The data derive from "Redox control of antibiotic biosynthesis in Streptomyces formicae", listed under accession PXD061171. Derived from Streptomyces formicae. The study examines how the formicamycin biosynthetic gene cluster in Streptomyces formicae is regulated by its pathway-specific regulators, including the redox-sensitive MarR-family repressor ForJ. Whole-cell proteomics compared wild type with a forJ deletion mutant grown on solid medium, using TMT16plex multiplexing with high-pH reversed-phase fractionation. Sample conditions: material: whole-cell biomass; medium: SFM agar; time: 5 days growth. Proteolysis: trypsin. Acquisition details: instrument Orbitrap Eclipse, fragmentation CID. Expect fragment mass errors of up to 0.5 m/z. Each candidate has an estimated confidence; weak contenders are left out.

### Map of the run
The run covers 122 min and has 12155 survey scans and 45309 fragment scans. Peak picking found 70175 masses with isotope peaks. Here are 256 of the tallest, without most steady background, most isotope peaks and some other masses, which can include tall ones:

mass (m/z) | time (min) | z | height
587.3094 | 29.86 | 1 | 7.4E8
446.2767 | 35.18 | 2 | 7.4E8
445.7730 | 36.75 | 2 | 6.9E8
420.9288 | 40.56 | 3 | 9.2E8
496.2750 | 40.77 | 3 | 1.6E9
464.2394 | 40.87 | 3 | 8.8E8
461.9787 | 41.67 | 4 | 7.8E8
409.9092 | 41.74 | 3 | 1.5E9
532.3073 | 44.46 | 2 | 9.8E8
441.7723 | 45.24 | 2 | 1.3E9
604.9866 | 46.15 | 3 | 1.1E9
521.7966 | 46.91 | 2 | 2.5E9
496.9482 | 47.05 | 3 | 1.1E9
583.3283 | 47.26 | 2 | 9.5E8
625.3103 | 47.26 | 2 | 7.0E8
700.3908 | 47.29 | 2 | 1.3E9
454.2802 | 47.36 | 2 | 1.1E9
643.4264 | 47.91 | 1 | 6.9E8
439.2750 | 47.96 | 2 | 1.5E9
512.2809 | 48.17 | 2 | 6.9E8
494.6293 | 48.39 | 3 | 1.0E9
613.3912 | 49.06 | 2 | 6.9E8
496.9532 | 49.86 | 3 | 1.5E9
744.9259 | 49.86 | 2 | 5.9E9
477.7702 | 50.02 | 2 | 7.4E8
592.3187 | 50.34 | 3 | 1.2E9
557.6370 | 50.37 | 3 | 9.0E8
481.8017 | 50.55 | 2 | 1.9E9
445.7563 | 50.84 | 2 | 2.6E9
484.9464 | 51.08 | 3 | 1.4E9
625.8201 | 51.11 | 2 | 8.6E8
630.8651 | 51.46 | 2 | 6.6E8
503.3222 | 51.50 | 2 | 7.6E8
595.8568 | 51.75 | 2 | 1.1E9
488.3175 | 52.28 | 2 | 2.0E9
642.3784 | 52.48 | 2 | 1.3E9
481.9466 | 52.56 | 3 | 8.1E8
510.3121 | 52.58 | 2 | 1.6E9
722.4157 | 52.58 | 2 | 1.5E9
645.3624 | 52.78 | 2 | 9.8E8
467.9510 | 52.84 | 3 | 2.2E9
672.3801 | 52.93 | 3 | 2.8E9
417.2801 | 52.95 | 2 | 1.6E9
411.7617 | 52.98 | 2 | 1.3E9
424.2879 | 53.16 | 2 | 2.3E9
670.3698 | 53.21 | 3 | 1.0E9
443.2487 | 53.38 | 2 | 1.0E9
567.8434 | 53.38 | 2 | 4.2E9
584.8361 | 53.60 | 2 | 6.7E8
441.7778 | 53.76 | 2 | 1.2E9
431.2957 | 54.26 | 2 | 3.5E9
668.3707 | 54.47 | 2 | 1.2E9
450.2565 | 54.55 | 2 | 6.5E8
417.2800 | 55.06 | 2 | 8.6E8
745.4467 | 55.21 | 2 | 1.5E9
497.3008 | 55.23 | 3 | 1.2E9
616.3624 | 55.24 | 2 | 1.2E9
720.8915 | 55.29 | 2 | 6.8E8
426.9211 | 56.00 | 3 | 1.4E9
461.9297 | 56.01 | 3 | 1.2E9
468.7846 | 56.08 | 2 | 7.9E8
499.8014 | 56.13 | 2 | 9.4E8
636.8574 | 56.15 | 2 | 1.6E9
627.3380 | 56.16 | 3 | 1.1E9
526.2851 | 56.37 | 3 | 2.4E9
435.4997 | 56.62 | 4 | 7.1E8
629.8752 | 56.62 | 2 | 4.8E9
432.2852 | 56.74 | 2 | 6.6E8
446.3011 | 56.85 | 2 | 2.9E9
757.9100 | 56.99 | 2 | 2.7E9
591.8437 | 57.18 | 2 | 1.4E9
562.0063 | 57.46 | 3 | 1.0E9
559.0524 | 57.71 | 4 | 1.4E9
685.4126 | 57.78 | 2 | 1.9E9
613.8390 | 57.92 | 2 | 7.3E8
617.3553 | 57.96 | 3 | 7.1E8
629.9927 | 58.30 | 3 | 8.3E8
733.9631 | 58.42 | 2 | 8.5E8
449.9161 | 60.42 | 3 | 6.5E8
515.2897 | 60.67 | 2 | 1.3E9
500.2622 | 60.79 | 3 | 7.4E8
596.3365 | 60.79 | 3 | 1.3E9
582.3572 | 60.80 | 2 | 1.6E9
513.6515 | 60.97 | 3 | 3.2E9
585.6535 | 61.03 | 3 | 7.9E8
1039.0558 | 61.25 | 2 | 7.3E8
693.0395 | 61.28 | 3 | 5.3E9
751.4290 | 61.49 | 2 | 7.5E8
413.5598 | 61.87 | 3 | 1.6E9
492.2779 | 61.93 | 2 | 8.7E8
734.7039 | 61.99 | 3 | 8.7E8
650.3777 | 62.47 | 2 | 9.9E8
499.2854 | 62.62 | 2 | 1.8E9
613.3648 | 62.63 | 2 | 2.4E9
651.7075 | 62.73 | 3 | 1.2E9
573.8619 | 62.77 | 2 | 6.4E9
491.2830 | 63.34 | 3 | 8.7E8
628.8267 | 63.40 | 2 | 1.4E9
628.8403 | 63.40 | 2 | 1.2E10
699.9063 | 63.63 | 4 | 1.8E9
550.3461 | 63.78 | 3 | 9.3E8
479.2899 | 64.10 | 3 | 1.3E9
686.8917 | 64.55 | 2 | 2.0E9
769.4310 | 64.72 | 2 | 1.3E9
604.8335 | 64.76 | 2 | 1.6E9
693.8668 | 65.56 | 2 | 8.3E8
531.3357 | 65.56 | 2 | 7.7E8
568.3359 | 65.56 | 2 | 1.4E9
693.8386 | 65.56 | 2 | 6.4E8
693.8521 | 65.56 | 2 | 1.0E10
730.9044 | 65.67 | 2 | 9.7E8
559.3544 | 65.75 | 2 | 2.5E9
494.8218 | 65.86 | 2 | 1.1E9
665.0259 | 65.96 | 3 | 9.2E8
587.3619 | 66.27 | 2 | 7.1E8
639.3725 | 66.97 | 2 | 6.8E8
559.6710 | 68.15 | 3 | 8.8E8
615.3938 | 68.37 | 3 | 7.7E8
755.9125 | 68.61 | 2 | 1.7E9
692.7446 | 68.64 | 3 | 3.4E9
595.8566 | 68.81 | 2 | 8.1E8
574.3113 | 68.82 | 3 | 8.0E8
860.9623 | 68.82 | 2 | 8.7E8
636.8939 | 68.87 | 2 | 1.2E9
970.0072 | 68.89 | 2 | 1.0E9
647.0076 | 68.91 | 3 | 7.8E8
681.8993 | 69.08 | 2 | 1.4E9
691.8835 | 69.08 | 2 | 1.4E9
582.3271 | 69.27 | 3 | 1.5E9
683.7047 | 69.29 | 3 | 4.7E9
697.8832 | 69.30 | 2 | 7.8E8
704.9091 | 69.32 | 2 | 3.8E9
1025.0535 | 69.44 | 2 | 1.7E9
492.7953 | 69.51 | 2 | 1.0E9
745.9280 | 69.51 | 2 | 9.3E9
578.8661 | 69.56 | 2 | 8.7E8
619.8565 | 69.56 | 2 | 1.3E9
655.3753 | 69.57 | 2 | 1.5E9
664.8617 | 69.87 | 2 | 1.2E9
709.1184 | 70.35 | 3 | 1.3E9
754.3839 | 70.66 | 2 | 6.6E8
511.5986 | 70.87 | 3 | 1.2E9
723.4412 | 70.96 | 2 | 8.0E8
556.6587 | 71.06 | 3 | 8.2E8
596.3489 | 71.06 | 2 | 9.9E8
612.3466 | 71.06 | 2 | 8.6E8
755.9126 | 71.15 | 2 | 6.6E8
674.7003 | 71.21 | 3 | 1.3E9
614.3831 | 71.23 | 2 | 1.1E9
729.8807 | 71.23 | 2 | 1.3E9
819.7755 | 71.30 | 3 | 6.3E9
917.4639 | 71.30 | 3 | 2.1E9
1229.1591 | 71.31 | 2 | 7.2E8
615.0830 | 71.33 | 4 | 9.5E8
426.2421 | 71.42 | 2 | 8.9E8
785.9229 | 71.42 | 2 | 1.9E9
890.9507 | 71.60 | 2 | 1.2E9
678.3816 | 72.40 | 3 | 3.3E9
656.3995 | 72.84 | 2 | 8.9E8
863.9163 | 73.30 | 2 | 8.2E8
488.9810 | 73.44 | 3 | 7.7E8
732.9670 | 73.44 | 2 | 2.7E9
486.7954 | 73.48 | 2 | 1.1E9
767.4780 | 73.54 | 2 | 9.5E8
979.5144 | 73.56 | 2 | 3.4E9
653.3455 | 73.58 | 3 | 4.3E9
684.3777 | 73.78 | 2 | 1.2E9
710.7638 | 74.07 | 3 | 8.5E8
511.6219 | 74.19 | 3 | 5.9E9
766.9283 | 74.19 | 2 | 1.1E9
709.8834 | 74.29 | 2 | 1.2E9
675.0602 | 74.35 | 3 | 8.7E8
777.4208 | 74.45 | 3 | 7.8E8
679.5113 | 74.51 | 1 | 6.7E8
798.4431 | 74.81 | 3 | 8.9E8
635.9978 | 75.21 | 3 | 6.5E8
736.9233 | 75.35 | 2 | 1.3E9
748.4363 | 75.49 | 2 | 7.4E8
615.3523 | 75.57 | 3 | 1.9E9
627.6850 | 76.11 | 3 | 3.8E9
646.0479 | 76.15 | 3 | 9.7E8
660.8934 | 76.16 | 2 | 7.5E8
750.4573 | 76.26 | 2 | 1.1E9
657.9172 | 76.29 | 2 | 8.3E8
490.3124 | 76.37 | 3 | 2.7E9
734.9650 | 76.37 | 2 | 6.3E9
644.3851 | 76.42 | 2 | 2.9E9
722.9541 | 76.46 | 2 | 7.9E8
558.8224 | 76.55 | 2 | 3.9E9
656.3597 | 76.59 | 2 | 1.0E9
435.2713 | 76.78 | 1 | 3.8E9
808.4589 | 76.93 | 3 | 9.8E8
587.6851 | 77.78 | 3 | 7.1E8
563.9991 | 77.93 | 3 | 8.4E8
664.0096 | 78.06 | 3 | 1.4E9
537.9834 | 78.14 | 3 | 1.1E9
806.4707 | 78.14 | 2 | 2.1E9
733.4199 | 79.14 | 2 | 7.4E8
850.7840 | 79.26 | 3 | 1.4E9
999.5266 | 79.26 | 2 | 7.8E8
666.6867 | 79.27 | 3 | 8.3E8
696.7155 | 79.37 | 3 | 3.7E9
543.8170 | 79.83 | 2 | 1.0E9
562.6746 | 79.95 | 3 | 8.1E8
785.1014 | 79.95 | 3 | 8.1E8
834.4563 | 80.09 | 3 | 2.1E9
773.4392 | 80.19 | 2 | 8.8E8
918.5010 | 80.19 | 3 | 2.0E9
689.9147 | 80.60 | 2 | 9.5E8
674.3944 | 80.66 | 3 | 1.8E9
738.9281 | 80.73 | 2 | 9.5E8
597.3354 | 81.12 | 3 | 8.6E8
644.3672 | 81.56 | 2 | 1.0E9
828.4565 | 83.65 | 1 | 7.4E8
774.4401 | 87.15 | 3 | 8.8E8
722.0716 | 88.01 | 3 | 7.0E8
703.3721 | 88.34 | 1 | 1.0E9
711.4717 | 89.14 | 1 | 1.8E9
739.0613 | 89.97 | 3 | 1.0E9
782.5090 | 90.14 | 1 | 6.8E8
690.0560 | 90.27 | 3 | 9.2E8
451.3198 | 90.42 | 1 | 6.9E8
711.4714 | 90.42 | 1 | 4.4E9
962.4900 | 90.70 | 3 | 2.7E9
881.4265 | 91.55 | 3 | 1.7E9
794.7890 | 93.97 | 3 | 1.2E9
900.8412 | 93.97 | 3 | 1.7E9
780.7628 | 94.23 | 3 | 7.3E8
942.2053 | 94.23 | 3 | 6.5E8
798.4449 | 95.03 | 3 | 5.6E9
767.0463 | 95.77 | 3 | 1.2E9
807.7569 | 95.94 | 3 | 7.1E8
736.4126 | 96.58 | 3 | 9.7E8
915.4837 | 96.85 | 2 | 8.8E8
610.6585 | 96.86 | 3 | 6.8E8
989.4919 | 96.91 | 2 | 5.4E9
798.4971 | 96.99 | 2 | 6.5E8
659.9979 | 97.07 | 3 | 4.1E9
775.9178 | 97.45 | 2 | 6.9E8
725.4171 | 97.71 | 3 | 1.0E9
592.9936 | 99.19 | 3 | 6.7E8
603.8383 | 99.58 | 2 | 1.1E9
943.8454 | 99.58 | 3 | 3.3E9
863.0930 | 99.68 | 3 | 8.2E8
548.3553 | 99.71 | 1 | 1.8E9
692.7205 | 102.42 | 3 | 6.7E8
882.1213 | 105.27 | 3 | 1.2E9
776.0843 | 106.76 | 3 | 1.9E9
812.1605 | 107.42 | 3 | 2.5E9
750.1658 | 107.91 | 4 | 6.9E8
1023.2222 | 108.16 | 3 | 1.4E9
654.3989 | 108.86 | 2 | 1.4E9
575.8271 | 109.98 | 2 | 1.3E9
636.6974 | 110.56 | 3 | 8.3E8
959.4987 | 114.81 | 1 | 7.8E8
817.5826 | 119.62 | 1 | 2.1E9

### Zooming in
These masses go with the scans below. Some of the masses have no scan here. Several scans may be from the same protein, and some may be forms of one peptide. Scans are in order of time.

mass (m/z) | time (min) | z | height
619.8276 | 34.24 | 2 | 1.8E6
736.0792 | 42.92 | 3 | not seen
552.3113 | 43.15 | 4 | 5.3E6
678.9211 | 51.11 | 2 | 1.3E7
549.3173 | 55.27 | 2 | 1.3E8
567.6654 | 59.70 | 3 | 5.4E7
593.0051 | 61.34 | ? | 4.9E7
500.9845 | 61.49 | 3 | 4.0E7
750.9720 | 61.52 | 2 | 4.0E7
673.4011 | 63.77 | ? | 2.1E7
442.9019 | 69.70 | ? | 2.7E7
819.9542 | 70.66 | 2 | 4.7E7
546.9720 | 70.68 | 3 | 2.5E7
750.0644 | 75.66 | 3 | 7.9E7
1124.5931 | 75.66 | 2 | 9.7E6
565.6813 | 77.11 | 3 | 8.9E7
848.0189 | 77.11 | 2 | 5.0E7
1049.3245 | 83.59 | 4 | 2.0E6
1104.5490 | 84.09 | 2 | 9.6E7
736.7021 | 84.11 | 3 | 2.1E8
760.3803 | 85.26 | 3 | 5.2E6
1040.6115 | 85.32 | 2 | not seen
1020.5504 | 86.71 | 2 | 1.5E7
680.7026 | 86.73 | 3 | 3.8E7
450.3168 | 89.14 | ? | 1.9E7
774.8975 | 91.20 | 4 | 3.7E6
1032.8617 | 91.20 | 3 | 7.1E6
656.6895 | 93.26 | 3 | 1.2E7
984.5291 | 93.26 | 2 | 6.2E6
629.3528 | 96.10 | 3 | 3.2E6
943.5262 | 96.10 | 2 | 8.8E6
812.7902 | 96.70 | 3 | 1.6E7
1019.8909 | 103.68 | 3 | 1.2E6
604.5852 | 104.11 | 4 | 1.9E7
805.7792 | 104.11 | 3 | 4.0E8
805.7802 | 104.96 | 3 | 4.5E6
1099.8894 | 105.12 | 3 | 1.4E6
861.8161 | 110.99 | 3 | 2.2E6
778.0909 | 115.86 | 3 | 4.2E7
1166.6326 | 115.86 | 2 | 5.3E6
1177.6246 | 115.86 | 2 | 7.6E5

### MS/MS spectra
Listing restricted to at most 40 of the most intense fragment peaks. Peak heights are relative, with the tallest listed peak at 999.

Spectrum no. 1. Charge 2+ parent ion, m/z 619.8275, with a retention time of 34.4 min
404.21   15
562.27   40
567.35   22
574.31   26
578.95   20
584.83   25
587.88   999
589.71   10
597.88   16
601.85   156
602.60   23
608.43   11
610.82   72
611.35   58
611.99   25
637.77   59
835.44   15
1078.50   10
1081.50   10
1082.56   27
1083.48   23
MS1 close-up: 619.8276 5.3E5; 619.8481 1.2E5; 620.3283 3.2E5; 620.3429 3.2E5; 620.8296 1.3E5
Top candidate: (tmtpro)-VGM(ox)GASSPGR, probability 90%
Ion assignments: precursor-H2O++ 610.82, y6+ 574.31, b3+ 608.43

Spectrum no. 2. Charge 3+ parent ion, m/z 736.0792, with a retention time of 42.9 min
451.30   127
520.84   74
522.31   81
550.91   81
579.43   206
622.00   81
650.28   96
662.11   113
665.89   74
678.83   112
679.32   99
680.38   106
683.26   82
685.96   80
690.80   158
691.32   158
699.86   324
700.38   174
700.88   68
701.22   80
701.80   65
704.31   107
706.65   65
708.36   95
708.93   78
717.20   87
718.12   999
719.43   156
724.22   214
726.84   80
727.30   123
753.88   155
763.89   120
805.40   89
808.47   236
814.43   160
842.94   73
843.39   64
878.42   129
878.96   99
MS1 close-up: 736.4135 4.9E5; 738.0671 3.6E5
Top candidate: (tmtpro)-FGHGTHVASTVAGTGAK(tmtpro), probability 99%
Ion assignments: b11++ 699.86, y6+ 808.47, y3+ 579.43, b14++ 814.43, y5-H2O+ 719.43, b16++ or y16++ 878.42, y1+ 451.30, b13++ 763.89, y4+ 680.38, b10++ 650.28, y2+ 522.31, b7++ 520.84, b15++ 842.94

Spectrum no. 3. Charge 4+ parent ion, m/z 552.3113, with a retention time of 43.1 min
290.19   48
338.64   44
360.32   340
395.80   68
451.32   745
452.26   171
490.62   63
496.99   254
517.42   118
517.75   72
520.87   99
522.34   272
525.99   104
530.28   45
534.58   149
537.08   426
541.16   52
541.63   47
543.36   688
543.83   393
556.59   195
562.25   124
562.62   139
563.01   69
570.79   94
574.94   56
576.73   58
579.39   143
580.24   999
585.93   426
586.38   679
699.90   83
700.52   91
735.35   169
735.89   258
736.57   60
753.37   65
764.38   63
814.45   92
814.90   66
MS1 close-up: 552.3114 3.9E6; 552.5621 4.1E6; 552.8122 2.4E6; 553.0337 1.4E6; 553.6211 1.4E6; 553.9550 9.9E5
The same neutral mass as scan 2, at another charge and at about the same time. Shared peaks include that scan's b7++, b11++, b14++, y1+, y2+ and y3+.
Top candidate: (tmtpro)-FGHGTHVASTVAGTGAK(tmtpro), probability 99%
Ion assignments: y1+ 451.32, b14+++ 543.36, y16+++ or b16+++ 585.93, y2+ 522.34, b12++ 735.89, b8++ 556.59, y3+ 579.39, b15+++ 562.62, b7++ 520.87, b14++ 814.45, b11++ 699.90, y10-H2O++ 574.94, y3++ 290.19

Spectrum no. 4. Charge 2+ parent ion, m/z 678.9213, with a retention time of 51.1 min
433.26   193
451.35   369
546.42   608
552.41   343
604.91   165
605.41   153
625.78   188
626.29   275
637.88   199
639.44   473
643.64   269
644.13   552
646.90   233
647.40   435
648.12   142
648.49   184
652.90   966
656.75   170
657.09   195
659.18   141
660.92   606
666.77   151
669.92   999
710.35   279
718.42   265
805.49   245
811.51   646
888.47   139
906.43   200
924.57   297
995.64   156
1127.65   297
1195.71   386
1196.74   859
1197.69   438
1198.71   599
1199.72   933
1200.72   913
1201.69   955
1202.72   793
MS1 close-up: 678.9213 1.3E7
Top candidate: (tmtpro)-GALTASTK(tmtpro), probability 99%
Ion assignments: precursor-H2O++ 669.92, y5+ 811.51, b3+ 546.42, y3+ 639.44, b4+ 647.40, y1+ 451.35, y2+ 552.41, y6+ 924.57, y4+ 710.35, b5+ 718.42, b6+ 805.49, b7+ 906.43, b2+ 433.26, y7+ 995.64, b7-H2O+ 888.47

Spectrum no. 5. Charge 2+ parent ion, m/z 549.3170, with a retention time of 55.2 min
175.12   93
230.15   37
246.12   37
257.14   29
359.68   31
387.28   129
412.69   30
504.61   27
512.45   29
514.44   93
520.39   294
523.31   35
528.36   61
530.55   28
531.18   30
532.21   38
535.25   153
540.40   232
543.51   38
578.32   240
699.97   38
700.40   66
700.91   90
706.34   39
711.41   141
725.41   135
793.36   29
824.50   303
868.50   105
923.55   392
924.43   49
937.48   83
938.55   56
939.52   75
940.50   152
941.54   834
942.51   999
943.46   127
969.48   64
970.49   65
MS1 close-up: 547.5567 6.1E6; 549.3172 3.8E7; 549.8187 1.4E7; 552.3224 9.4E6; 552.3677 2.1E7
Top candidate: (tmtpro)-SGEFVVR, probability 95%
Ion assignments: b6+ 923.55, b5+ 824.50, y4+ 520.39, b3+ 578.32, precursor-H2O++ 540.40, b4+ 725.41, y1+ 175.12, b6+ M+1 924.43, y6+ 706.34, y2-NH3+ 257.14

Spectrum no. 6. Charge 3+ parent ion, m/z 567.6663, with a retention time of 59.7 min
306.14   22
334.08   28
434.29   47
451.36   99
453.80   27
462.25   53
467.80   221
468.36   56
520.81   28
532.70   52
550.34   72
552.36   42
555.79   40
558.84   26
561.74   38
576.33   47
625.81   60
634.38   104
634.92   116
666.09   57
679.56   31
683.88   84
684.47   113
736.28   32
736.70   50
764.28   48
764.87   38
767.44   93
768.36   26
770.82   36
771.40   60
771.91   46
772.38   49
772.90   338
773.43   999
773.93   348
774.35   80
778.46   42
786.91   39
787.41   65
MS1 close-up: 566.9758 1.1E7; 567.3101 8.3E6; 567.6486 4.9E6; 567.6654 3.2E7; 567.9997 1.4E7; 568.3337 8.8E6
Top candidate: (tmtpro)-EFADRVEVK(tmtpro), probability 99%
Ion assignments: y5++ 467.80, y8++ or b3-H2O+ 634.38, y1+ 451.36, b4+ 767.44, y2+ 550.34, b5++ 462.25, b7++ 576.33, y4+ 778.46, y3+ 679.56, b4+ M+1 768.36

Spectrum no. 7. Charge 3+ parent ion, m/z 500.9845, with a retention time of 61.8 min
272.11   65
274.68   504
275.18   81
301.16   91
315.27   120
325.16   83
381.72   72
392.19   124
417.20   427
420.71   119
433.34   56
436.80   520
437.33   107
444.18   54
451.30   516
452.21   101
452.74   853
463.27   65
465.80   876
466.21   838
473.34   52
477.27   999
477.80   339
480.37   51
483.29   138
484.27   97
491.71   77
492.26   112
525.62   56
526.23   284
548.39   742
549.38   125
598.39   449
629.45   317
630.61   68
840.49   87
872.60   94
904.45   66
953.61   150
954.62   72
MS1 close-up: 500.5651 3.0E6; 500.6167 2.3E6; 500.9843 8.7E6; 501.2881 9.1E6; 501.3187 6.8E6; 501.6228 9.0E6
Top candidate: (tmtpro)-QPVPGGLPK(tmtpro), probability 99%
Ion assignments: b7++ 477.27, y2+ 548.39, y6++ 436.80, y1+ 451.30, y2++ 274.68, b3+ 629.45, b7+ 953.61, y2+ M+1 549.38, b5++ 392.19, b3++ 315.27, b6++ 420.71, y1+ M+1 452.21, y6+ 872.60, b6+ 840.49, b3+ M+1 630.61

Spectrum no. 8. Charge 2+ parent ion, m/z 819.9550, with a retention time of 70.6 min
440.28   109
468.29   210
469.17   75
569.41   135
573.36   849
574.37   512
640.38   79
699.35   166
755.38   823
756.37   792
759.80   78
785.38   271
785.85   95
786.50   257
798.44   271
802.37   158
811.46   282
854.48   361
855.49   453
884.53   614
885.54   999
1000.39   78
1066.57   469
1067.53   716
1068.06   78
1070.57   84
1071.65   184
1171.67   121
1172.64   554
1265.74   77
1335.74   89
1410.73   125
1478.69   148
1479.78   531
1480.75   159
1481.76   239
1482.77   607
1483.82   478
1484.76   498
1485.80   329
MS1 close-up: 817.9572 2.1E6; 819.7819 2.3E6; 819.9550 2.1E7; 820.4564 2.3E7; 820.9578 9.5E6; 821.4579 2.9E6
Top candidate: (tmtpro)-YTADVPDVVTVR, probability 99%
Ion assignments: y5+ 573.36, b4+ 755.38, y8+ 884.53, b7+ 1066.57, b5+ 854.48, y7+ 785.38, b1+ 468.29, b2+ 569.41, y11+ 1171.67, a1+ 440.28, y10+ 1070.57, b3+ 640.38, b1+ M+1 469.17

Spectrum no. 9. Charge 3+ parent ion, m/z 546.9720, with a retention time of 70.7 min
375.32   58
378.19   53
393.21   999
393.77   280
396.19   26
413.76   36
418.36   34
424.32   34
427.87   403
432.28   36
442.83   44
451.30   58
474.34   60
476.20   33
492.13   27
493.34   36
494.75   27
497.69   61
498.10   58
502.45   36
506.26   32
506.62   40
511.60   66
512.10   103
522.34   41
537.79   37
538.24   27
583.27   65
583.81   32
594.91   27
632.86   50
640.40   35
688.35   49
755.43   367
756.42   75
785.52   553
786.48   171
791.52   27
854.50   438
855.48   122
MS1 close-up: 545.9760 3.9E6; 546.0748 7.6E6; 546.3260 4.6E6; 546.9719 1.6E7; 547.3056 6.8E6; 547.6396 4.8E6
The same neutral mass as scan 8, in a different charge state and at about the same time. Recurring here: that scan's b3+, b4+, b5+ and y7+.
Top candidate: (tmtpro)-YTADVPDVVTVR, probability 99%
Ion assignments: y7++ 393.21, y7+ 785.52, b5+ 854.50, b5++ 427.87, b4+ 755.43, y7+ M+1 786.48, b5+ M+1 855.48, b4+ M+1 756.42, y4+ 474.34, y3+ 375.32, b9++ 632.86, y6+ 688.35, y8++ 442.83, b3+ 640.40

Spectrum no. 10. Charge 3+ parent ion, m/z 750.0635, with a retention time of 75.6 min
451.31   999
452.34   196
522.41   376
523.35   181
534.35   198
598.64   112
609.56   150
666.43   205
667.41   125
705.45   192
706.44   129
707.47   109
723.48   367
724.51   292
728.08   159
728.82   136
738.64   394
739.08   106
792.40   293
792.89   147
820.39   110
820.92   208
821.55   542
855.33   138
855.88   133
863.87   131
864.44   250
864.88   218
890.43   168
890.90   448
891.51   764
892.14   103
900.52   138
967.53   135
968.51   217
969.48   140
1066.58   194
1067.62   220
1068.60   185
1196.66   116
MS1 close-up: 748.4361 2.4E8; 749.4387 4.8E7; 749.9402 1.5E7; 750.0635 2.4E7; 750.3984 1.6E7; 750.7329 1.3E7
Top candidate: (tmtpro)-C(cam)EIFIVEGDSAGGSAK(tmtpro), probability 99%
Ion assignments: y1+ 451.31, y2+ 522.41, y5+ 723.48, y4+ 666.43, y1+ M+1 452.34, b6+ 1066.58, y5-H2O+ 705.45, b15-H2O++ 890.43, b10++ 728.08, y3+ 609.56, b5+ 967.53, b14++ 863.87, b13++ 820.39

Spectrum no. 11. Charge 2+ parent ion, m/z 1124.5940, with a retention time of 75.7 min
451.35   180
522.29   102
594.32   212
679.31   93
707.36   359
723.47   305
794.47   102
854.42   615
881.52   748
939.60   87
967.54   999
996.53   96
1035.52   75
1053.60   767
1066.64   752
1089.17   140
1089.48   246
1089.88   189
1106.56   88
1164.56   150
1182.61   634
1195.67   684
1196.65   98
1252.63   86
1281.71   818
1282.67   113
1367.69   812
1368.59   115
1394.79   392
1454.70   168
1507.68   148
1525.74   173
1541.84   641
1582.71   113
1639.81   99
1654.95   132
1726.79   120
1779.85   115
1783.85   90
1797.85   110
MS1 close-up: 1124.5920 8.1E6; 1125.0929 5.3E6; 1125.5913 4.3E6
The same neutral mass as scan 10, in a different charge state and at about the same time. Shared peaks include that scan's b5+, b6+, y1+, y2+ and y5+.
Top candidate: (tmtpro)-C(cam)EIFIVEGDSAGGSAK(tmtpro), probability 99%
Ion assignments: b5+ 967.54, y11+ 1281.71, b9+ 1367.69, y9+ 1053.60, b6+ 1066.64, y7+ 881.52, b7+ 1195.67, y13+ 1541.84, y10+ 1182.61, b4+ 854.42, y12+ 1394.79, b3+ 707.36, y5+ 723.47, b2+ 594.32, y1+ 451.35, b11+ 1525.74, b10+ 1454.70, y10-H2O+ 1164.56, b11-H2O+ 1507.68, y14+ 1654.95, b14+ 1726.79, b9+ M+1 1368.59, b15-H2O+ 1779.85, b12+ 1582.71, y11+ M+1 1282.67, b15+ 1797.85, y2+ 522.29, y6+ 794.47, b13+ 1639.81, b7+ M+1 1196.65, y8+ 996.53, a3+ 679.31, y15+ 1783.85, a5+ 939.60, b8+ 1252.63, y9-H2O+ 1035.52

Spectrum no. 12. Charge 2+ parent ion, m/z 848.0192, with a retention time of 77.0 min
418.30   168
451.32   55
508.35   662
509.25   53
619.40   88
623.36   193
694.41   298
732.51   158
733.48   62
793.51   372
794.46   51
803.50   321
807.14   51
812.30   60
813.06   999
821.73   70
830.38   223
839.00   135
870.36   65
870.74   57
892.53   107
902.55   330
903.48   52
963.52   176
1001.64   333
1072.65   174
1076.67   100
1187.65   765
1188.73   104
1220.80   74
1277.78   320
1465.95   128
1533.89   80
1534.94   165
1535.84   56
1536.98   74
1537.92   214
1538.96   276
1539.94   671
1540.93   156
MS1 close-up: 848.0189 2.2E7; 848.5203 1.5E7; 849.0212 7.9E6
Top candidate: (tmtpro)-LGGSLAVVADGK(tmtpro), probability 99%
Ion assignments: b10+ 1187.65, y2+ 508.35, y5+ 793.51, b8+ 1001.64, b7+ 902.55, b6+ 803.50, y11+ 1277.78, y4+ 694.41, y3+ 623.36, y7+ 963.52, b9+ 1072.65, b1+ 418.30, b5+ 732.51, precursor-H2O++ 839.00, y6+ 892.53, b10+ M+1 1188.73, y8+ 1076.67, b4+ 619.40, y10+ 1220.80, b5+ M+1 733.48, y1+ 451.32, y2+ M+1 509.25, b7+ M+1 903.48, y5+ M+1 794.46

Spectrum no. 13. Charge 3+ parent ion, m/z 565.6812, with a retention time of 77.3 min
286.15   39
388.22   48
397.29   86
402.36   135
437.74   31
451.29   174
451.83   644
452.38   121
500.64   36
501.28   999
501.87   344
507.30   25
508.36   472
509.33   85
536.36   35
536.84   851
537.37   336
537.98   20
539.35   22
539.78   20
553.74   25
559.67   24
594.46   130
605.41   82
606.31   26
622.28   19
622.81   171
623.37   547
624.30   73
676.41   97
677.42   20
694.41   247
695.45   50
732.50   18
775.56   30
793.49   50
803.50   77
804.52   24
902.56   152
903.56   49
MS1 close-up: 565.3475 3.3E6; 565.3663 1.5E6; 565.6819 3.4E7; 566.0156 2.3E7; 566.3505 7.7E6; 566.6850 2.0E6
Same neutral mass as scan 12, at another charge and at about the same time. Recurring here: that scan's b5+, b6+, b7+, y1+, y2+, y3+, y4+ and y5+.
Top candidate: (tmtpro)-LGGSLAVVADGK(tmtpro), probability 99%
Ion assignments: b8++ 501.28, b9++ 536.84, b7++ 451.83, y3+ 623.37, y2+ 508.36, y4+ 694.41, y1+ 451.29, b11++ 622.81, b7+ 902.56, b6++ 402.36, b10++ 594.46, y4-H2O+ 676.41, y5++ 397.29, y2+ M+1 509.33, y3-H2O+ 605.41, b6+ 803.50, y3+ M+1 624.30, y5+ 793.49, y4+ M+1 695.45, b7+ M+1 903.56, y6-H2O++ 437.74, b6+ M+1 804.52, b5+ 732.50

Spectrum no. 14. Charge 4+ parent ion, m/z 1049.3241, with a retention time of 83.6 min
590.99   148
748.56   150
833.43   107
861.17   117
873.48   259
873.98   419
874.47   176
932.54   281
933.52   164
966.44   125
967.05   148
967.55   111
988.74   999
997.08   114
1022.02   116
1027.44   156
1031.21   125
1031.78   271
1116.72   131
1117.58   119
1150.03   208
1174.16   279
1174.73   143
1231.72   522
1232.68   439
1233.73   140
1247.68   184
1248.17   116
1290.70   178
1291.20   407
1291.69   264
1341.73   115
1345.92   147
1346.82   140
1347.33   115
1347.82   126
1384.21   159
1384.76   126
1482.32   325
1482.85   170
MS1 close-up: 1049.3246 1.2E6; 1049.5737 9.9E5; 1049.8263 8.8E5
Top candidate: (tmtpro)-AIEQSVIADPVSVSFGTQQWPHTDDK(tmtpro)PVTK(tmtpro) as its M+1 isotope, probability 70% or (tmtpro)-AIEQSVIADPVSVSFGTQQ(deam)WPHTDDK(tmtpro)PVTK(tmtpro), probability 15%
Deamidation and a 13C precursor both add about 1 Da.
Ion assignments for the leading candidate: b9+ 1231.72, b9+ M+1 1232.68, y10++ 873.98, b6+ 932.54, y17++ 1290.70, b6+ M+1 933.52, y4+ 748.56, y5++ 590.99, b8+ 1116.72, y17+++ 861.17, b22++ 1341.73, b5+ 833.43

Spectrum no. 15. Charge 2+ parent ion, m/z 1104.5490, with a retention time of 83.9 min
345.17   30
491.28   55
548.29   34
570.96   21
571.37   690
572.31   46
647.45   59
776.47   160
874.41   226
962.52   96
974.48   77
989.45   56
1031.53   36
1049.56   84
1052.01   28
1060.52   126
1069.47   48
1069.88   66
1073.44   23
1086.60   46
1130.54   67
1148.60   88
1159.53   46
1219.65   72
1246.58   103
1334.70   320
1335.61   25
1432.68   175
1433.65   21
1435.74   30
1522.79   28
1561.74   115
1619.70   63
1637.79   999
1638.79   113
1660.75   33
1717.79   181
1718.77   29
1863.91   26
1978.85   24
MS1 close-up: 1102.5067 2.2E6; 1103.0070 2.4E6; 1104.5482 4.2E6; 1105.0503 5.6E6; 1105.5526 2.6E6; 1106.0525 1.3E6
Top candidate: (tmtpro)-WGVEWSVADTSDPEAVR, probability 99%
Ion assignments: b12+ 1637.79, y5+ 571.37, b9+ 1334.70, y8+ 874.41, y16+ 1717.79, y13+ 1432.68, b4+ 776.47, y10+ 1060.52, y14+ 1561.74, b12+ M+1 1638.79, y12+ 1246.58, b5+ 962.52, b7+ 1148.60, b6+ 1049.56, b8+ 1219.65, b7-H2O+ 1130.54, b12-H2O+ 1619.70, b3+ 647.45, y9+ 989.45, b1+ 491.28, y5+ M+1 572.31, y11+ 1159.53, b6-H2O+ 1031.53, b2+ 548.29, y15+ 1660.75, y3+ 345.17, b10+ 1435.74, y16+ M+1 1718.77, b11+ 1522.79, b14+ 1863.91, b9+ M+1 1335.61, y13+ M+1 1433.65

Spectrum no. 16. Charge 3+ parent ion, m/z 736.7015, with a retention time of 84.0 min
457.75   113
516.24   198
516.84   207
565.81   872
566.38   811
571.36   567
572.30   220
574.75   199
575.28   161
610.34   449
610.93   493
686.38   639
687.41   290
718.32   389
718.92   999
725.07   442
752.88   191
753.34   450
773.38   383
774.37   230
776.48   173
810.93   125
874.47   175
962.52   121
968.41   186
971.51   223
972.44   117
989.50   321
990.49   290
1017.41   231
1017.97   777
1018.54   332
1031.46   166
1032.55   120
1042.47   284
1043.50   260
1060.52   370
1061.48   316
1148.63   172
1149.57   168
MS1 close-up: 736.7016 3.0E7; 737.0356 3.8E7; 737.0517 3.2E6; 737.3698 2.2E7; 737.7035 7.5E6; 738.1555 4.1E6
The same neutral mass as scan 15, at another charge and at about the same time. Shared peaks include that scan's b4+, b5+, b7+, y5+, y8+, y9+ and y10+.
Top candidate: (tmtpro)-WGVEWSVADTSDPEAVR, probability 99%
Ion assignments: b16++ 1017.97, y6+ 686.38, y5+ 571.36, b8++ 610.34, b10++ 718.32, y7+ 773.38, y10+ 1060.52, y9+ 989.50, y10+ M+1 1061.48, y6+ M+1 687.41, y10-H2O+ 1042.47, y7+ M+1 774.37, y9-H2O+ 971.51, y5+ M+1 572.30, b11-H2O++ 752.88, b15++ 968.41, y8+ 874.47, b4+ 776.48, b7+ 1148.63, b6-H2O+ 1031.46, b5+ 962.52, b6-H2O+ M+1 1032.55, y9-H2O+ M+1 972.44

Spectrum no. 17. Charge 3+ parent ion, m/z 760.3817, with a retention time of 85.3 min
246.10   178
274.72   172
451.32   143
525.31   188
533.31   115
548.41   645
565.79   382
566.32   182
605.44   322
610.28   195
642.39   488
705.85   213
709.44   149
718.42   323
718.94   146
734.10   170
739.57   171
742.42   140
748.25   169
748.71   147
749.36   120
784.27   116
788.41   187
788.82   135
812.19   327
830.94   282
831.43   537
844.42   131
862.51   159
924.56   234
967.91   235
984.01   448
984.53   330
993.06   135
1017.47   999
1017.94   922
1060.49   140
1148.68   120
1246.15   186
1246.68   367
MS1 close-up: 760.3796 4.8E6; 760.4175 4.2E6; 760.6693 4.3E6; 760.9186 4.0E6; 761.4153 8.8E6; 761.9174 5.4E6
Against scan 15, the neutral mass is about 71.04 Da heavier. Shared peaks include that scan's b2+ and b7+. Shifted by that mass: scan 15's y5+ to 642.39 (y6+ here), y9+ to 1060.49 (y10+ here).
Top candidate: (tmtpro)-WGVEWSVADTSDPEAVRA, probability 90%
Ion assignments: b16++ 1017.47, b2+ 548.41, y6+ 642.39, b10++ 718.42, b15++ 967.91, b6++ 525.31, y11++ 566.32, y2+ 246.10, b2++ 274.72, b10-H2O++ 709.44, y10+ 1060.49, y8+ 844.42, b7+ 1148.68

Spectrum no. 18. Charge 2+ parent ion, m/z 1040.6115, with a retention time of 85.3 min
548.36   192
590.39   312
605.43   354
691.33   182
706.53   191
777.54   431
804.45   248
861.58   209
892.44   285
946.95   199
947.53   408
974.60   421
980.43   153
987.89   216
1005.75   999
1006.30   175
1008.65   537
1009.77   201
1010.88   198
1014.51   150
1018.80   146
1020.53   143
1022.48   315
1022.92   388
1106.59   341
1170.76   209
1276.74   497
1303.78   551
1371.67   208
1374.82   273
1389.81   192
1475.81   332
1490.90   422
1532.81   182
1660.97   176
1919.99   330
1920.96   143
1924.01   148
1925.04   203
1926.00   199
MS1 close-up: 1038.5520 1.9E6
Top candidate: (tmtpro)-DAVTLGLTLDATGPK(tmtpro), probability 99%
Ion assignments: y7+ 1005.75, b10+ 1303.78, y10+ 1276.74, y5+ 777.54, y12+ 1490.90, b7+ 974.60, y3+ 605.43, y8+ 1106.59, b12+ 1475.81, b3+ 590.39, y6+ 892.44, b11+ 1374.82, b5+ 804.45, b6+ 861.58, b9-H2O+ 1170.76, y2+ 548.36, y11+ 1389.81, y4+ 706.53, b4+ 691.33, b13+ 1532.81, y14+ 1660.97

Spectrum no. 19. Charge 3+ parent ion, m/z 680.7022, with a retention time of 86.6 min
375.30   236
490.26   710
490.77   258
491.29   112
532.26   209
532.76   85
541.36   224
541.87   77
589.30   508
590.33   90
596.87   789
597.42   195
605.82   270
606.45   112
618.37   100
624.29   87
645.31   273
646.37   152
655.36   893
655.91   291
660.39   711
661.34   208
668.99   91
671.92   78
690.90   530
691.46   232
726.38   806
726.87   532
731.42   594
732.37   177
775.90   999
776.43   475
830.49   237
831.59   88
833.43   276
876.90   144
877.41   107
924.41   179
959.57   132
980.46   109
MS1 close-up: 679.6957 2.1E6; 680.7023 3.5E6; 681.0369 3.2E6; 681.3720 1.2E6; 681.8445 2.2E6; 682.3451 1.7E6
Top candidate: (tmtpro)-ALESGAFTEVAAVDSLR, probability 99%
Ion assignments: b13++ 775.90, b10++ 655.36, b12++ 726.38, b9-H2O++ 596.87, y6+ 660.39, y4+ 490.26, y7+ 731.42, b11++ 690.90, y5+ 589.30, b6+ or b14++ 833.43, b9++ 605.82, y8+ 830.49, y3+ 375.30, b8++ 541.36, b8-H2O++ 532.26, y6+ M+1 661.34, y7+ M+1 732.37, b15++ 876.90, y9+ 959.57, b7+ 980.46, b3+ 618.37, y5+ M+1 590.33, y8+ M+1 831.59

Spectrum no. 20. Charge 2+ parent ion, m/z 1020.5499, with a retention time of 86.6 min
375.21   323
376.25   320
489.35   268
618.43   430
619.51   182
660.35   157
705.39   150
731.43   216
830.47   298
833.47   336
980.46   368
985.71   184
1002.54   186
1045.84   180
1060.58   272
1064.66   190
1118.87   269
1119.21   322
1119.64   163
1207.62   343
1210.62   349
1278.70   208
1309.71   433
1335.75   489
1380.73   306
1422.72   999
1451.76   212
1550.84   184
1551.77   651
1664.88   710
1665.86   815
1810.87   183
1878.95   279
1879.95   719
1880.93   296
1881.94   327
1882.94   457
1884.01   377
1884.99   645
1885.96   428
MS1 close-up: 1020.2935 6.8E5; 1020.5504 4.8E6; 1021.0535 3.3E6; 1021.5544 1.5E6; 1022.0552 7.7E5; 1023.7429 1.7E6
Same neutral mass as scan 19, at another charge and at about the same time. Shared peaks include scan 19's b3+, b7+, y3+, y6+, y7+ and y8+.
Top candidate: (tmtpro)-ALESGAFTEVAAVDSLR, probability 99%
Ion assignments: y14+ 1422.72, b14+ 1665.86, y16+ 1664.88, y15+ 1551.77, y13+ 1335.75, b10+ 1309.71, b3+ 618.43, b7+ 980.46, b9+ 1210.62, y11+ 1207.62, b6+ 833.47, y3+ 375.21, b11+ 1380.73, y8+ 830.47, y10+ 1060.58, b2+ 489.35, y7+ 731.43, b12+ 1451.76, y12+ 1278.70, b13+ 1550.84, b3+ M+1 619.51, y6+ 660.35, b4+ 705.39

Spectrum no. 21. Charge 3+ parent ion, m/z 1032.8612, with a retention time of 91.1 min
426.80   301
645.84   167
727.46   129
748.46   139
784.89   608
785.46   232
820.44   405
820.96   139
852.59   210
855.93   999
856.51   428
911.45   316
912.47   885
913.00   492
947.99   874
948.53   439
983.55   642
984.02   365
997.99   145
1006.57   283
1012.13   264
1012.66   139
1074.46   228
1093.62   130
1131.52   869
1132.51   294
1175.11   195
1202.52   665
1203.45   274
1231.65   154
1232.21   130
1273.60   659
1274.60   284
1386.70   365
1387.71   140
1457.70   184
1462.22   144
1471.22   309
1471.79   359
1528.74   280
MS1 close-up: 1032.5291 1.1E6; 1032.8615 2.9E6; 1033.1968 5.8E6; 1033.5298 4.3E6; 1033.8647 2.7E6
Top candidate: (tmtpro)-K(tmtpro)DPNNIYDAALAAGYYLC(cam)ANDR, probability 99%
Ion assignments: b10++ 855.93, b11++ 912.47, b12++ 947.99, y9+ 1131.52, y10+ 1202.52, y11+ 1273.60, b13++ 983.55, b8++ 784.89, b9++ 820.44, y12+ 1386.70, y7+ 911.45, b2++ 426.80, y9+ M+1 1132.51, y11+ M+1 1274.60, y14+ 1528.74, y10+ M+1 1203.45, b14++ 1012.13, y8+ 1074.46, b2+ 852.59, b16++ 1175.11, y13+ 1457.70, b6++ 645.84, b17++ 1231.65, b21++ 1462.22, y12+ M+1 1387.71, y6+ 748.46, b15++ 1093.62, b7++ 727.46

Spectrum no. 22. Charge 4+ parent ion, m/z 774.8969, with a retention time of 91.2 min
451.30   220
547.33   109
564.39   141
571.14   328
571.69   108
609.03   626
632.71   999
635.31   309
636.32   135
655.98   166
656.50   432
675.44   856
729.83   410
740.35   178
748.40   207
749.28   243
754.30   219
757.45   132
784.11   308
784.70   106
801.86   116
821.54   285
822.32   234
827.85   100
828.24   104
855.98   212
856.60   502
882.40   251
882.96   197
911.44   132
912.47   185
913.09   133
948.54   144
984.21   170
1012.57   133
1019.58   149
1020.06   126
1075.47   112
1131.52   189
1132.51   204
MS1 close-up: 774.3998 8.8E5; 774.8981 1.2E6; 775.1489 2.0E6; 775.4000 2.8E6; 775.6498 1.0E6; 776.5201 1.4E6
Same neutral mass as scan 21, at another charge and at about the same time. Shared peaks include scan 21's b10++, b11++, y6+, y7+ and y9+.
Top candidate: (tmtpro)-K(tmtpro)DPNNIYDAALAAGYYLC(cam)ANDR, probability 90%
Ion assignments: y13++ 729.83, y5+ 635.31, b10++ 855.98, y6+ 748.40, y9+ 1131.52, b11++ 912.47, y5+ M+1 636.32, y7+ 911.44

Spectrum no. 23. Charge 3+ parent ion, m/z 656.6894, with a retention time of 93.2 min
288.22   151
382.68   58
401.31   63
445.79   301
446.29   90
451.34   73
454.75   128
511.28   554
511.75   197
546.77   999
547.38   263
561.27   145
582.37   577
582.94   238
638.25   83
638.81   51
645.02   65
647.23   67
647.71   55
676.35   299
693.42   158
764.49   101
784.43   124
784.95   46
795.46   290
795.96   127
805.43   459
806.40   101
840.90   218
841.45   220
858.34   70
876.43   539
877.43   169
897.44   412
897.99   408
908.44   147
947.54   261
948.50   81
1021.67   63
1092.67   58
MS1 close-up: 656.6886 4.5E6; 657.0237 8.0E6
Top candidate: (tmtpro)-GLAFASGLAAEDC(cam)LLR, probability 99%
Ion assignments: b9++ 546.77, b10++ 582.37, b8++ 511.28, y7+ 876.43, y6+ 805.43, b15++ 897.44, y5+ 676.35, y8+ 947.54, b14++ 840.90, y7+ M+1 877.43, b4+ 693.42, y2+ 288.22, b7+ 908.44, y4+ 561.27, b7++ 454.75, b13++ 784.43, b5+ 764.49, y6+ M+1 806.40, y8+ M+1 948.50, y7-H2O+ 858.34, y3+ 401.31, b8+ 1021.67, b9+ 1092.67, y12++ 638.81

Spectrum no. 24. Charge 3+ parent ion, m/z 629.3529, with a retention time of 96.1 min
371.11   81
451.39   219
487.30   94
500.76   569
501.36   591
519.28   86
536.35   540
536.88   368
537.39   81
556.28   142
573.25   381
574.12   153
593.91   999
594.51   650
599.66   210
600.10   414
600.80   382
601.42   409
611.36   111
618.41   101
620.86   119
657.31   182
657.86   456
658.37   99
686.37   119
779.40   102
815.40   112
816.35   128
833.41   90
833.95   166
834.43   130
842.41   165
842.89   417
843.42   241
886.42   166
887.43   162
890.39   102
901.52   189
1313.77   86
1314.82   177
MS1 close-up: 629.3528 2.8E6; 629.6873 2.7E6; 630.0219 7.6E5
Top candidate: (tmtpro)-LTPLDGVAELPEGSLA, probability 90%
Ion assignments: b2-H2O+ 501.36, b7++ 500.76, b8++ 536.35, b10++ 657.86, b14++ 842.89, b9++ 600.80, y6+ 573.25, b6++ 451.39, b6+ 901.52, y9+ 886.42, y6+ M+1 574.12, y7+ 686.37, y8+ 815.40, b14-H2O++ 833.41, b10+ 1313.77, b2+ 519.28

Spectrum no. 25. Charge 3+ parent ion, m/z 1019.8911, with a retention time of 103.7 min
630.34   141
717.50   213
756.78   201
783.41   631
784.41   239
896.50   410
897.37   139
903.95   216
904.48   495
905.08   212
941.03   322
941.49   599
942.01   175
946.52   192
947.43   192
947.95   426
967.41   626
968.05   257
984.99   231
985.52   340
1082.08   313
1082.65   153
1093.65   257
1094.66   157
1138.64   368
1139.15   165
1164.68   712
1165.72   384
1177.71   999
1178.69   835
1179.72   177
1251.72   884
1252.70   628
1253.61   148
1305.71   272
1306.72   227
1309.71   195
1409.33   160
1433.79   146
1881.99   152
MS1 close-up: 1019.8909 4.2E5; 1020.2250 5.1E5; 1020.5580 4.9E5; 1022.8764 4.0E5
Top candidate: (tmtpro)-LVVDNTFASPYLQQPLALGADVVVHS, probability 90%
Ion assignments: y12+ 1177.71, b9+ 1251.72, y12+ M+1 1178.69, b8+ 1164.68, y8+ 783.41, b9+ M+1 1252.70, y10+ 967.41, b14++ 941.49, y17++ 904.48, y18++ 947.95, y9+ 896.50, b8+ M+1 1165.72, b18++ 1138.64, b17++ 1082.08, y13+ 1305.71, b7+ 1093.65, y8+ M+1 784.41, y13+ M+1 1306.72, y14++ 717.50, b22++ 1309.71, b6+ 946.52, b7+ M+1 1094.66, y14+ 1433.79, y9+ M+1 897.37

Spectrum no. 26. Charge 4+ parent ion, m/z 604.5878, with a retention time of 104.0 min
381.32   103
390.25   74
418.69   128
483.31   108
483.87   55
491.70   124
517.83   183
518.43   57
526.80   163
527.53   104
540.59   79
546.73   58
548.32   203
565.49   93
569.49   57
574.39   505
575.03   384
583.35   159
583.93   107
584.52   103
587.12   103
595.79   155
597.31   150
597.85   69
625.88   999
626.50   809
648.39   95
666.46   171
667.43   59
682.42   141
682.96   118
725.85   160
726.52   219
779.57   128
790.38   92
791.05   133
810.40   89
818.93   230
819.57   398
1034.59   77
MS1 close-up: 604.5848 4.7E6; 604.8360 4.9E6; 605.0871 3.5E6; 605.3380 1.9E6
Top candidate: (tmtpro)-LFTLGESLGGVESLIEHPGR, probability 99%
Ion assignments: y12++ 625.88, b3+ 666.46, y11++ 597.31, y13++ 682.42, b4+ 779.57, b2+ 565.49, b3+ M+1 667.43, y16+++ 546.73

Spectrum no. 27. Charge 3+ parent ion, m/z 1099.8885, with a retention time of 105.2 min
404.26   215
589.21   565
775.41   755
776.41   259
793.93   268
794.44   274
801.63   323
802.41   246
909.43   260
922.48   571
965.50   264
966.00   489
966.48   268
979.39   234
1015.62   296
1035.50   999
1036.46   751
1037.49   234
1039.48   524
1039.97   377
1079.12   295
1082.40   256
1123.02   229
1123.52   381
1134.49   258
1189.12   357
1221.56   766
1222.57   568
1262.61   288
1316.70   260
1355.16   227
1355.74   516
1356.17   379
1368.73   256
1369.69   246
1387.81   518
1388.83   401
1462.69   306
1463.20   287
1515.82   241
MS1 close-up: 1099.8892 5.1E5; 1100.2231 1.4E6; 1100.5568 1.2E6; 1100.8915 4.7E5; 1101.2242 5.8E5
Top candidate: (tmtpro)-VLGQVTLDDAAQADDLFSVLM(ox)GEDVEAR, probability 90%
Ion assignments: y9+ 1035.50, y11+ 1221.56, y7+ 775.41, y9+ M+1 1036.46, y8+ 922.48, y11+ M+1 1222.57, y5+ 589.21, b17++ 1039.48, b11+ 1387.81, b16++ 966.00, b11+ M+1 1388.83, b20++ 1189.12, b5+ 801.63, b25++ 1462.69, b7+ 1015.62, b21++ 1262.61, b13++ 793.93, b10+ 1316.70, b15++ 909.43, y7+ M+1 776.41, y10+ 1134.49, y12+ 1368.73, b18++ 1082.40, y12+ M+1 1369.69, b12+ 1515.82, b19-H2O++ 1123.02, b23++ 1355.16, b1+ 404.26

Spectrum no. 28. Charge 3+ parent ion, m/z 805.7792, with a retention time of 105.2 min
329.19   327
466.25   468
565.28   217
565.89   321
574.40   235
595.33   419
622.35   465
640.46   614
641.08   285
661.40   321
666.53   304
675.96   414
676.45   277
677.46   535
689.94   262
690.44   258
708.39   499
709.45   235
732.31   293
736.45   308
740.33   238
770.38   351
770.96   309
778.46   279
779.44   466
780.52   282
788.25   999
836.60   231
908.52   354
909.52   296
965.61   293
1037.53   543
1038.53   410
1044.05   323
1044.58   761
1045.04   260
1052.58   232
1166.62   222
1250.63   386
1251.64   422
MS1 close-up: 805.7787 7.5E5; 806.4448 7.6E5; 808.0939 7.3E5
The same neutral mass as scan 26, at another charge. Shared peaks include that scan's b2+, b3+ and b4+.
Top candidate: (tmtpro)-LFTLGESLGGVESLIEHPGR, probability 99%
Ion assignments: b10++ 640.46, y9+ 1037.53, y6+ 708.39, y4+ 466.25, b4+ 779.44, y5+ 595.33, y9+ M+1 1038.53, y12+ 1250.63, y8+ 908.52, y3+ 329.19, b17++ 1044.05, b3+ 666.53, b6+ 965.61, b4+ M+1 780.52, b11++ 689.94, y6+ M+1 709.45, b7+ 1052.58, b5+ 836.60, b2+ 565.28

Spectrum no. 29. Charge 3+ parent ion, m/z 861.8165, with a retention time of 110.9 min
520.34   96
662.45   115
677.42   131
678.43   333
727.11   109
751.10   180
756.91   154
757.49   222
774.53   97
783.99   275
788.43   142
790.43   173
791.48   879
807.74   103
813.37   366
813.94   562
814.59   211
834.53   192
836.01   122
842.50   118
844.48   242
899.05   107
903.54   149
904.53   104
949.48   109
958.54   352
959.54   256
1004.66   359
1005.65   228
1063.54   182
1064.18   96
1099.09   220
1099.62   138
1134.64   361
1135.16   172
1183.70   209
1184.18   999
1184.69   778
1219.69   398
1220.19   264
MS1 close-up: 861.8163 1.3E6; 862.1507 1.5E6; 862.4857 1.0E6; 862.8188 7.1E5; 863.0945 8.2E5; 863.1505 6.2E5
Top candidate: (tmtpro)-AIWVETPSNPLLGITDIAAVAQ, probability 90%
Ion assignments: y12+ 1184.69, b12++ 813.94, b6+ 1004.66, y10+ 958.54, y10+ M+1 959.54, b6+ M+1 1005.65, b18++ 1099.09, b20++ 1183.70, b17++ 1063.54, b11++ 756.91, b5+ 903.54, y8+ 788.43, b15++ 949.48, b5+ M+1 904.53, b4+ 774.53

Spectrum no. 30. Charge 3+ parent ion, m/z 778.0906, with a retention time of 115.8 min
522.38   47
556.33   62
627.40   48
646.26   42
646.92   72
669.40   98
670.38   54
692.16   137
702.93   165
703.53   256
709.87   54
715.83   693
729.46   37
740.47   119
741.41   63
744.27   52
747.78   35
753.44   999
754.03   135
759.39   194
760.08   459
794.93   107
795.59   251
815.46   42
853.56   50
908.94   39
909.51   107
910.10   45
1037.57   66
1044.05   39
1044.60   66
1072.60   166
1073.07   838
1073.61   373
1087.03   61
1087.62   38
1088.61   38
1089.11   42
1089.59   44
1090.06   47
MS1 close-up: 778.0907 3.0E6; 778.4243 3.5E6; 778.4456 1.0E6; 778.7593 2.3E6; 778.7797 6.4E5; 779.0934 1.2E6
Top candidate: (tmtpro)-LSVGIESADDLIADLQQALG, probability 60%
Ion assignments: b18++ 1073.07, b12++ 759.39, b11++ 702.93, b13++ 794.93, y7+ 744.27, y8+ 815.46

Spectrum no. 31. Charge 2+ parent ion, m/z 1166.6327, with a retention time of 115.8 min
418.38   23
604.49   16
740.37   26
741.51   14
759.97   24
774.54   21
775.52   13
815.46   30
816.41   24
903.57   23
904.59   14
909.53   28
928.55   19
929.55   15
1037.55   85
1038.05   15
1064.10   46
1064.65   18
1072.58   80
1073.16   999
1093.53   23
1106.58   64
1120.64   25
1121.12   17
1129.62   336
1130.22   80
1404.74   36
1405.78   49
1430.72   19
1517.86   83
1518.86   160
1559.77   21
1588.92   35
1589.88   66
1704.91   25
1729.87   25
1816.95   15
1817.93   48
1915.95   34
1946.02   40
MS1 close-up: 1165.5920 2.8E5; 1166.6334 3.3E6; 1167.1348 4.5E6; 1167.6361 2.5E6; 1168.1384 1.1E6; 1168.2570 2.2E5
Top candidate: (tmtpro)-LSVGIESADDLIADLQQALG, probability 90%
Ion assignments: b12+ 1517.86, b11+ 1404.74, b13+ 1588.92, y8+ 815.46, b1+ 418.38, b6+ 903.57, b5+ 774.54, y9+ 928.55, b3+ 604.49, b15+ 1816.95, b6+ M+1 904.59, b5+ M+1 775.52

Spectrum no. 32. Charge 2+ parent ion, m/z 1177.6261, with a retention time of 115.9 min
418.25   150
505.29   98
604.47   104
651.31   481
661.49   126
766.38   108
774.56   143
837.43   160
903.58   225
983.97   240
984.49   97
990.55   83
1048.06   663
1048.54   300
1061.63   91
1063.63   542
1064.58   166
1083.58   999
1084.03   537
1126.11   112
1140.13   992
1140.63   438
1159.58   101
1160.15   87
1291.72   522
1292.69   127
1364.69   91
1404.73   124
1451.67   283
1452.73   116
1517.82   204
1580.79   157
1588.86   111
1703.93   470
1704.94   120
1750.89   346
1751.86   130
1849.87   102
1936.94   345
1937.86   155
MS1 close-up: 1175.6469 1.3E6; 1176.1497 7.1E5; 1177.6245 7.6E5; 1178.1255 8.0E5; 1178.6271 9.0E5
Top candidate: unknown

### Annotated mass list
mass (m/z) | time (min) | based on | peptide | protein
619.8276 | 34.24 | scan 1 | (tmtpro)-VGM(ox)GASSPGR | Peptidase S8/S53 domain-containing protein (A0A291Q8I4)
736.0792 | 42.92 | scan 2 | (tmtpro)-FGHGTHVASTVAGTGAK(tmtpro) | Peptidase S8/S53 domain-containing protein (A0A291Q8I4)
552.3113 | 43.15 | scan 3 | (tmtpro)-FGHGTHVASTVAGTGAK(tmtpro) | Peptidase S8/S53 domain-containing protein (A0A291Q8I4)
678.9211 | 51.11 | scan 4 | (tmtpro)-GALTASTK(tmtpro) | Peptidase S8/S53 domain-containing protein (A0A291Q8I4)
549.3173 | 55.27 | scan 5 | (tmtpro)-SGEFVVR | Secreted protein (A0A291Q657)
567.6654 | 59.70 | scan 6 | (tmtpro)-EFADRVEVK(tmtpro) | Secreted protein (A0A291Q657)
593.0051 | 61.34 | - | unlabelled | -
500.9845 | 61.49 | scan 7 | (tmtpro)-QPVPGGLPK(tmtpro) | Uncharacterized protein (A0A291QEZ6)
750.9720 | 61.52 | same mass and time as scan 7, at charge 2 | (tmtpro)-QPVPGGLPK(tmtpro) | Uncharacterized protein (A0A291QEZ6)
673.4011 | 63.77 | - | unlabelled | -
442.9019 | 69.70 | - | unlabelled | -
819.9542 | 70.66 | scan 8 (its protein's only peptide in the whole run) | (tmtpro)-YTADVPDVVTVR | DeoR-family transcriptional regulator (A0A291Q4N6) (rests on one peptide)
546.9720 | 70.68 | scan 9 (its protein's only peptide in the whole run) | (tmtpro)-YTADVPDVVTVR | DeoR-family transcriptional regulator (A0A291Q4N6) (rests on one peptide)
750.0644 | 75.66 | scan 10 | (tmtpro)-C(cam)EIFIVEGDSAGGSAK(tmtpro) | gyrB
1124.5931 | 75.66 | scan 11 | (tmtpro)-C(cam)EIFIVEGDSAGGSAK(tmtpro) | gyrB
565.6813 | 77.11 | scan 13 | (tmtpro)-LGGSLAVVADGK(tmtpro) | Peptidase S8/S53 domain-containing protein (A0A291Q8I4)
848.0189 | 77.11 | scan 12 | (tmtpro)-LGGSLAVVADGK(tmtpro) | Peptidase S8/S53 domain-containing protein (A0A291Q8I4)
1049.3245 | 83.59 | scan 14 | (tmtpro)-AIEQSVIADPVSVSFGTQQWPHTDDK(tmtpro)PVTK(tmtpro) as its M+1 isotope (uncertain) | Peptidase S8/S53 domain-containing protein (A0A291Q8I4)
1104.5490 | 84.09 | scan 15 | (tmtpro)-WGVEWSVADTSDPEAVR | Cystathionine gamma-synthase (A0A291QF77)
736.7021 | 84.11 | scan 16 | (tmtpro)-WGVEWSVADTSDPEAVR | Cystathionine gamma-synthase (A0A291QF77)
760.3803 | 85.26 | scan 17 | (tmtpro)-WGVEWSVADTSDPEAVRA | Cystathionine gamma-synthase (A0A291QF77)
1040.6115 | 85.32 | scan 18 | (tmtpro)-DAVTLGLTLDATGPK(tmtpro) | Peptidase S8/S53 domain-containing protein (A0A291Q8I4)
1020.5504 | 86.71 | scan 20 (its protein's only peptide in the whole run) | (tmtpro)-ALESGAFTEVAAVDSLR | Putative secreted protein (A0A291Q7C2) (rests on one peptide)
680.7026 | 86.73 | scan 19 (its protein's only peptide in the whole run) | (tmtpro)-ALESGAFTEVAAVDSLR | Putative secreted protein (A0A291Q7C2) (rests on one peptide)
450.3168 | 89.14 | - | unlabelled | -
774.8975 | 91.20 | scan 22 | (tmtpro)-K(tmtpro)DPNNIYDAALAAGYYLC(cam)ANDR | Secreted protein (A0A291Q657)
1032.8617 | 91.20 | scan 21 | (tmtpro)-K(tmtpro)DPNNIYDAALAAGYYLC(cam)ANDR | Secreted protein (A0A291Q657)
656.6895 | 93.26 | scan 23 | (tmtpro)-GLAFASGLAAEDC(cam)LLR | Cystathionine gamma-synthase (A0A291QF77)
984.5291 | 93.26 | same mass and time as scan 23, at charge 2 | (tmtpro)-GLAFASGLAAEDC(cam)LLR | Cystathionine gamma-synthase (A0A291QF77)
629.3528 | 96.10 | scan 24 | (tmtpro)-LTPLDGVAELPEGSLA | Uncharacterized protein (A0A291QEZ6)
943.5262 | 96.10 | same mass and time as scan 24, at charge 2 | (tmtpro)-LTPLDGVAELPEGSLA | Uncharacterized protein (A0A291QEZ6)
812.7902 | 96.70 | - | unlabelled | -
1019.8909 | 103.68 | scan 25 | (tmtpro)-LVVDNTFASPYLQQPLALGADVVVHS | Cystathionine gamma-synthase (A0A291QF77)
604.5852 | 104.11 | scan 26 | (tmtpro)-LFTLGESLGGVESLIEHPGR | Cystathionine gamma-synthase (A0A291QF77)
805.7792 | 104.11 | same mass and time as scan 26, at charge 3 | (tmtpro)-LFTLGESLGGVESLIEHPGR | Cystathionine gamma-synthase (A0A291QF77)
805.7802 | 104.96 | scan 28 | (tmtpro)-LFTLGESLGGVESLIEHPGR | Cystathionine gamma-synthase (A0A291QF77)
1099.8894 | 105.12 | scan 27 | (tmtpro)-VLGQVTLDDAAQADDLFSVLM(ox)GEDVEAR | gyrB
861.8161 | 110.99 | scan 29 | (tmtpro)-AIWVETPSNPLLGITDIAAVAQ | Cystathionine gamma-synthase (A0A291QF77)
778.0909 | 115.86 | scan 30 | (tmtpro)-LSVGIESADDLIADLQQALG (uncertain) | Cystathionine gamma-synthase (A0A291QF77), if the peptide is right
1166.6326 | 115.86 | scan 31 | (tmtpro)-LSVGIESADDLIADLQQALG | Cystathionine gamma-synthase (A0A291QF77)
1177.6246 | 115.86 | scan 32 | unlabelled | -

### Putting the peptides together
- Scans 1, 2, 3, 4, 12, 13, 14 and 18: 6 peptides of Peptidase S8/S53 domain-containing protein (KY5_3092, A0A291Q8I4). These scans cover residues 272-288, 479-486, 505-534, 544-558, 814-823 and 926-937 of its 1117 residues.
- Scans 5, 6, 21 and 22: 3 peptides of Secreted protein (KY5_1957c, A0A291Q657). These scans cover residues 201-222, 426-432 and 472-480 of its 600 residues.
- Scans 7 and 24: 2 peptides of Uncharacterized protein (KY5_5263c, A0A291QEZ6). These scans cover residues 127-142 and 154-162 of its 170 residues.
- Scans 10, 11 and 27: 2 peptides of DNA gyrase subunit B (gyrB, A0ABY3WC08). These scans cover residues 470-485 and 648-675 of its 691 residues.
- Scans 15, 16, 17, 23, 25, 26, 28, 29 and 31: 7 peptides of Cystathionine gamma-synthase (KY5_5095, A0A291QF77). These scans cover residues 76-91, 121-138, 146-167, 176-201, 326-345 and 365-384 of its 384 residues. Scan 30 may belong here too.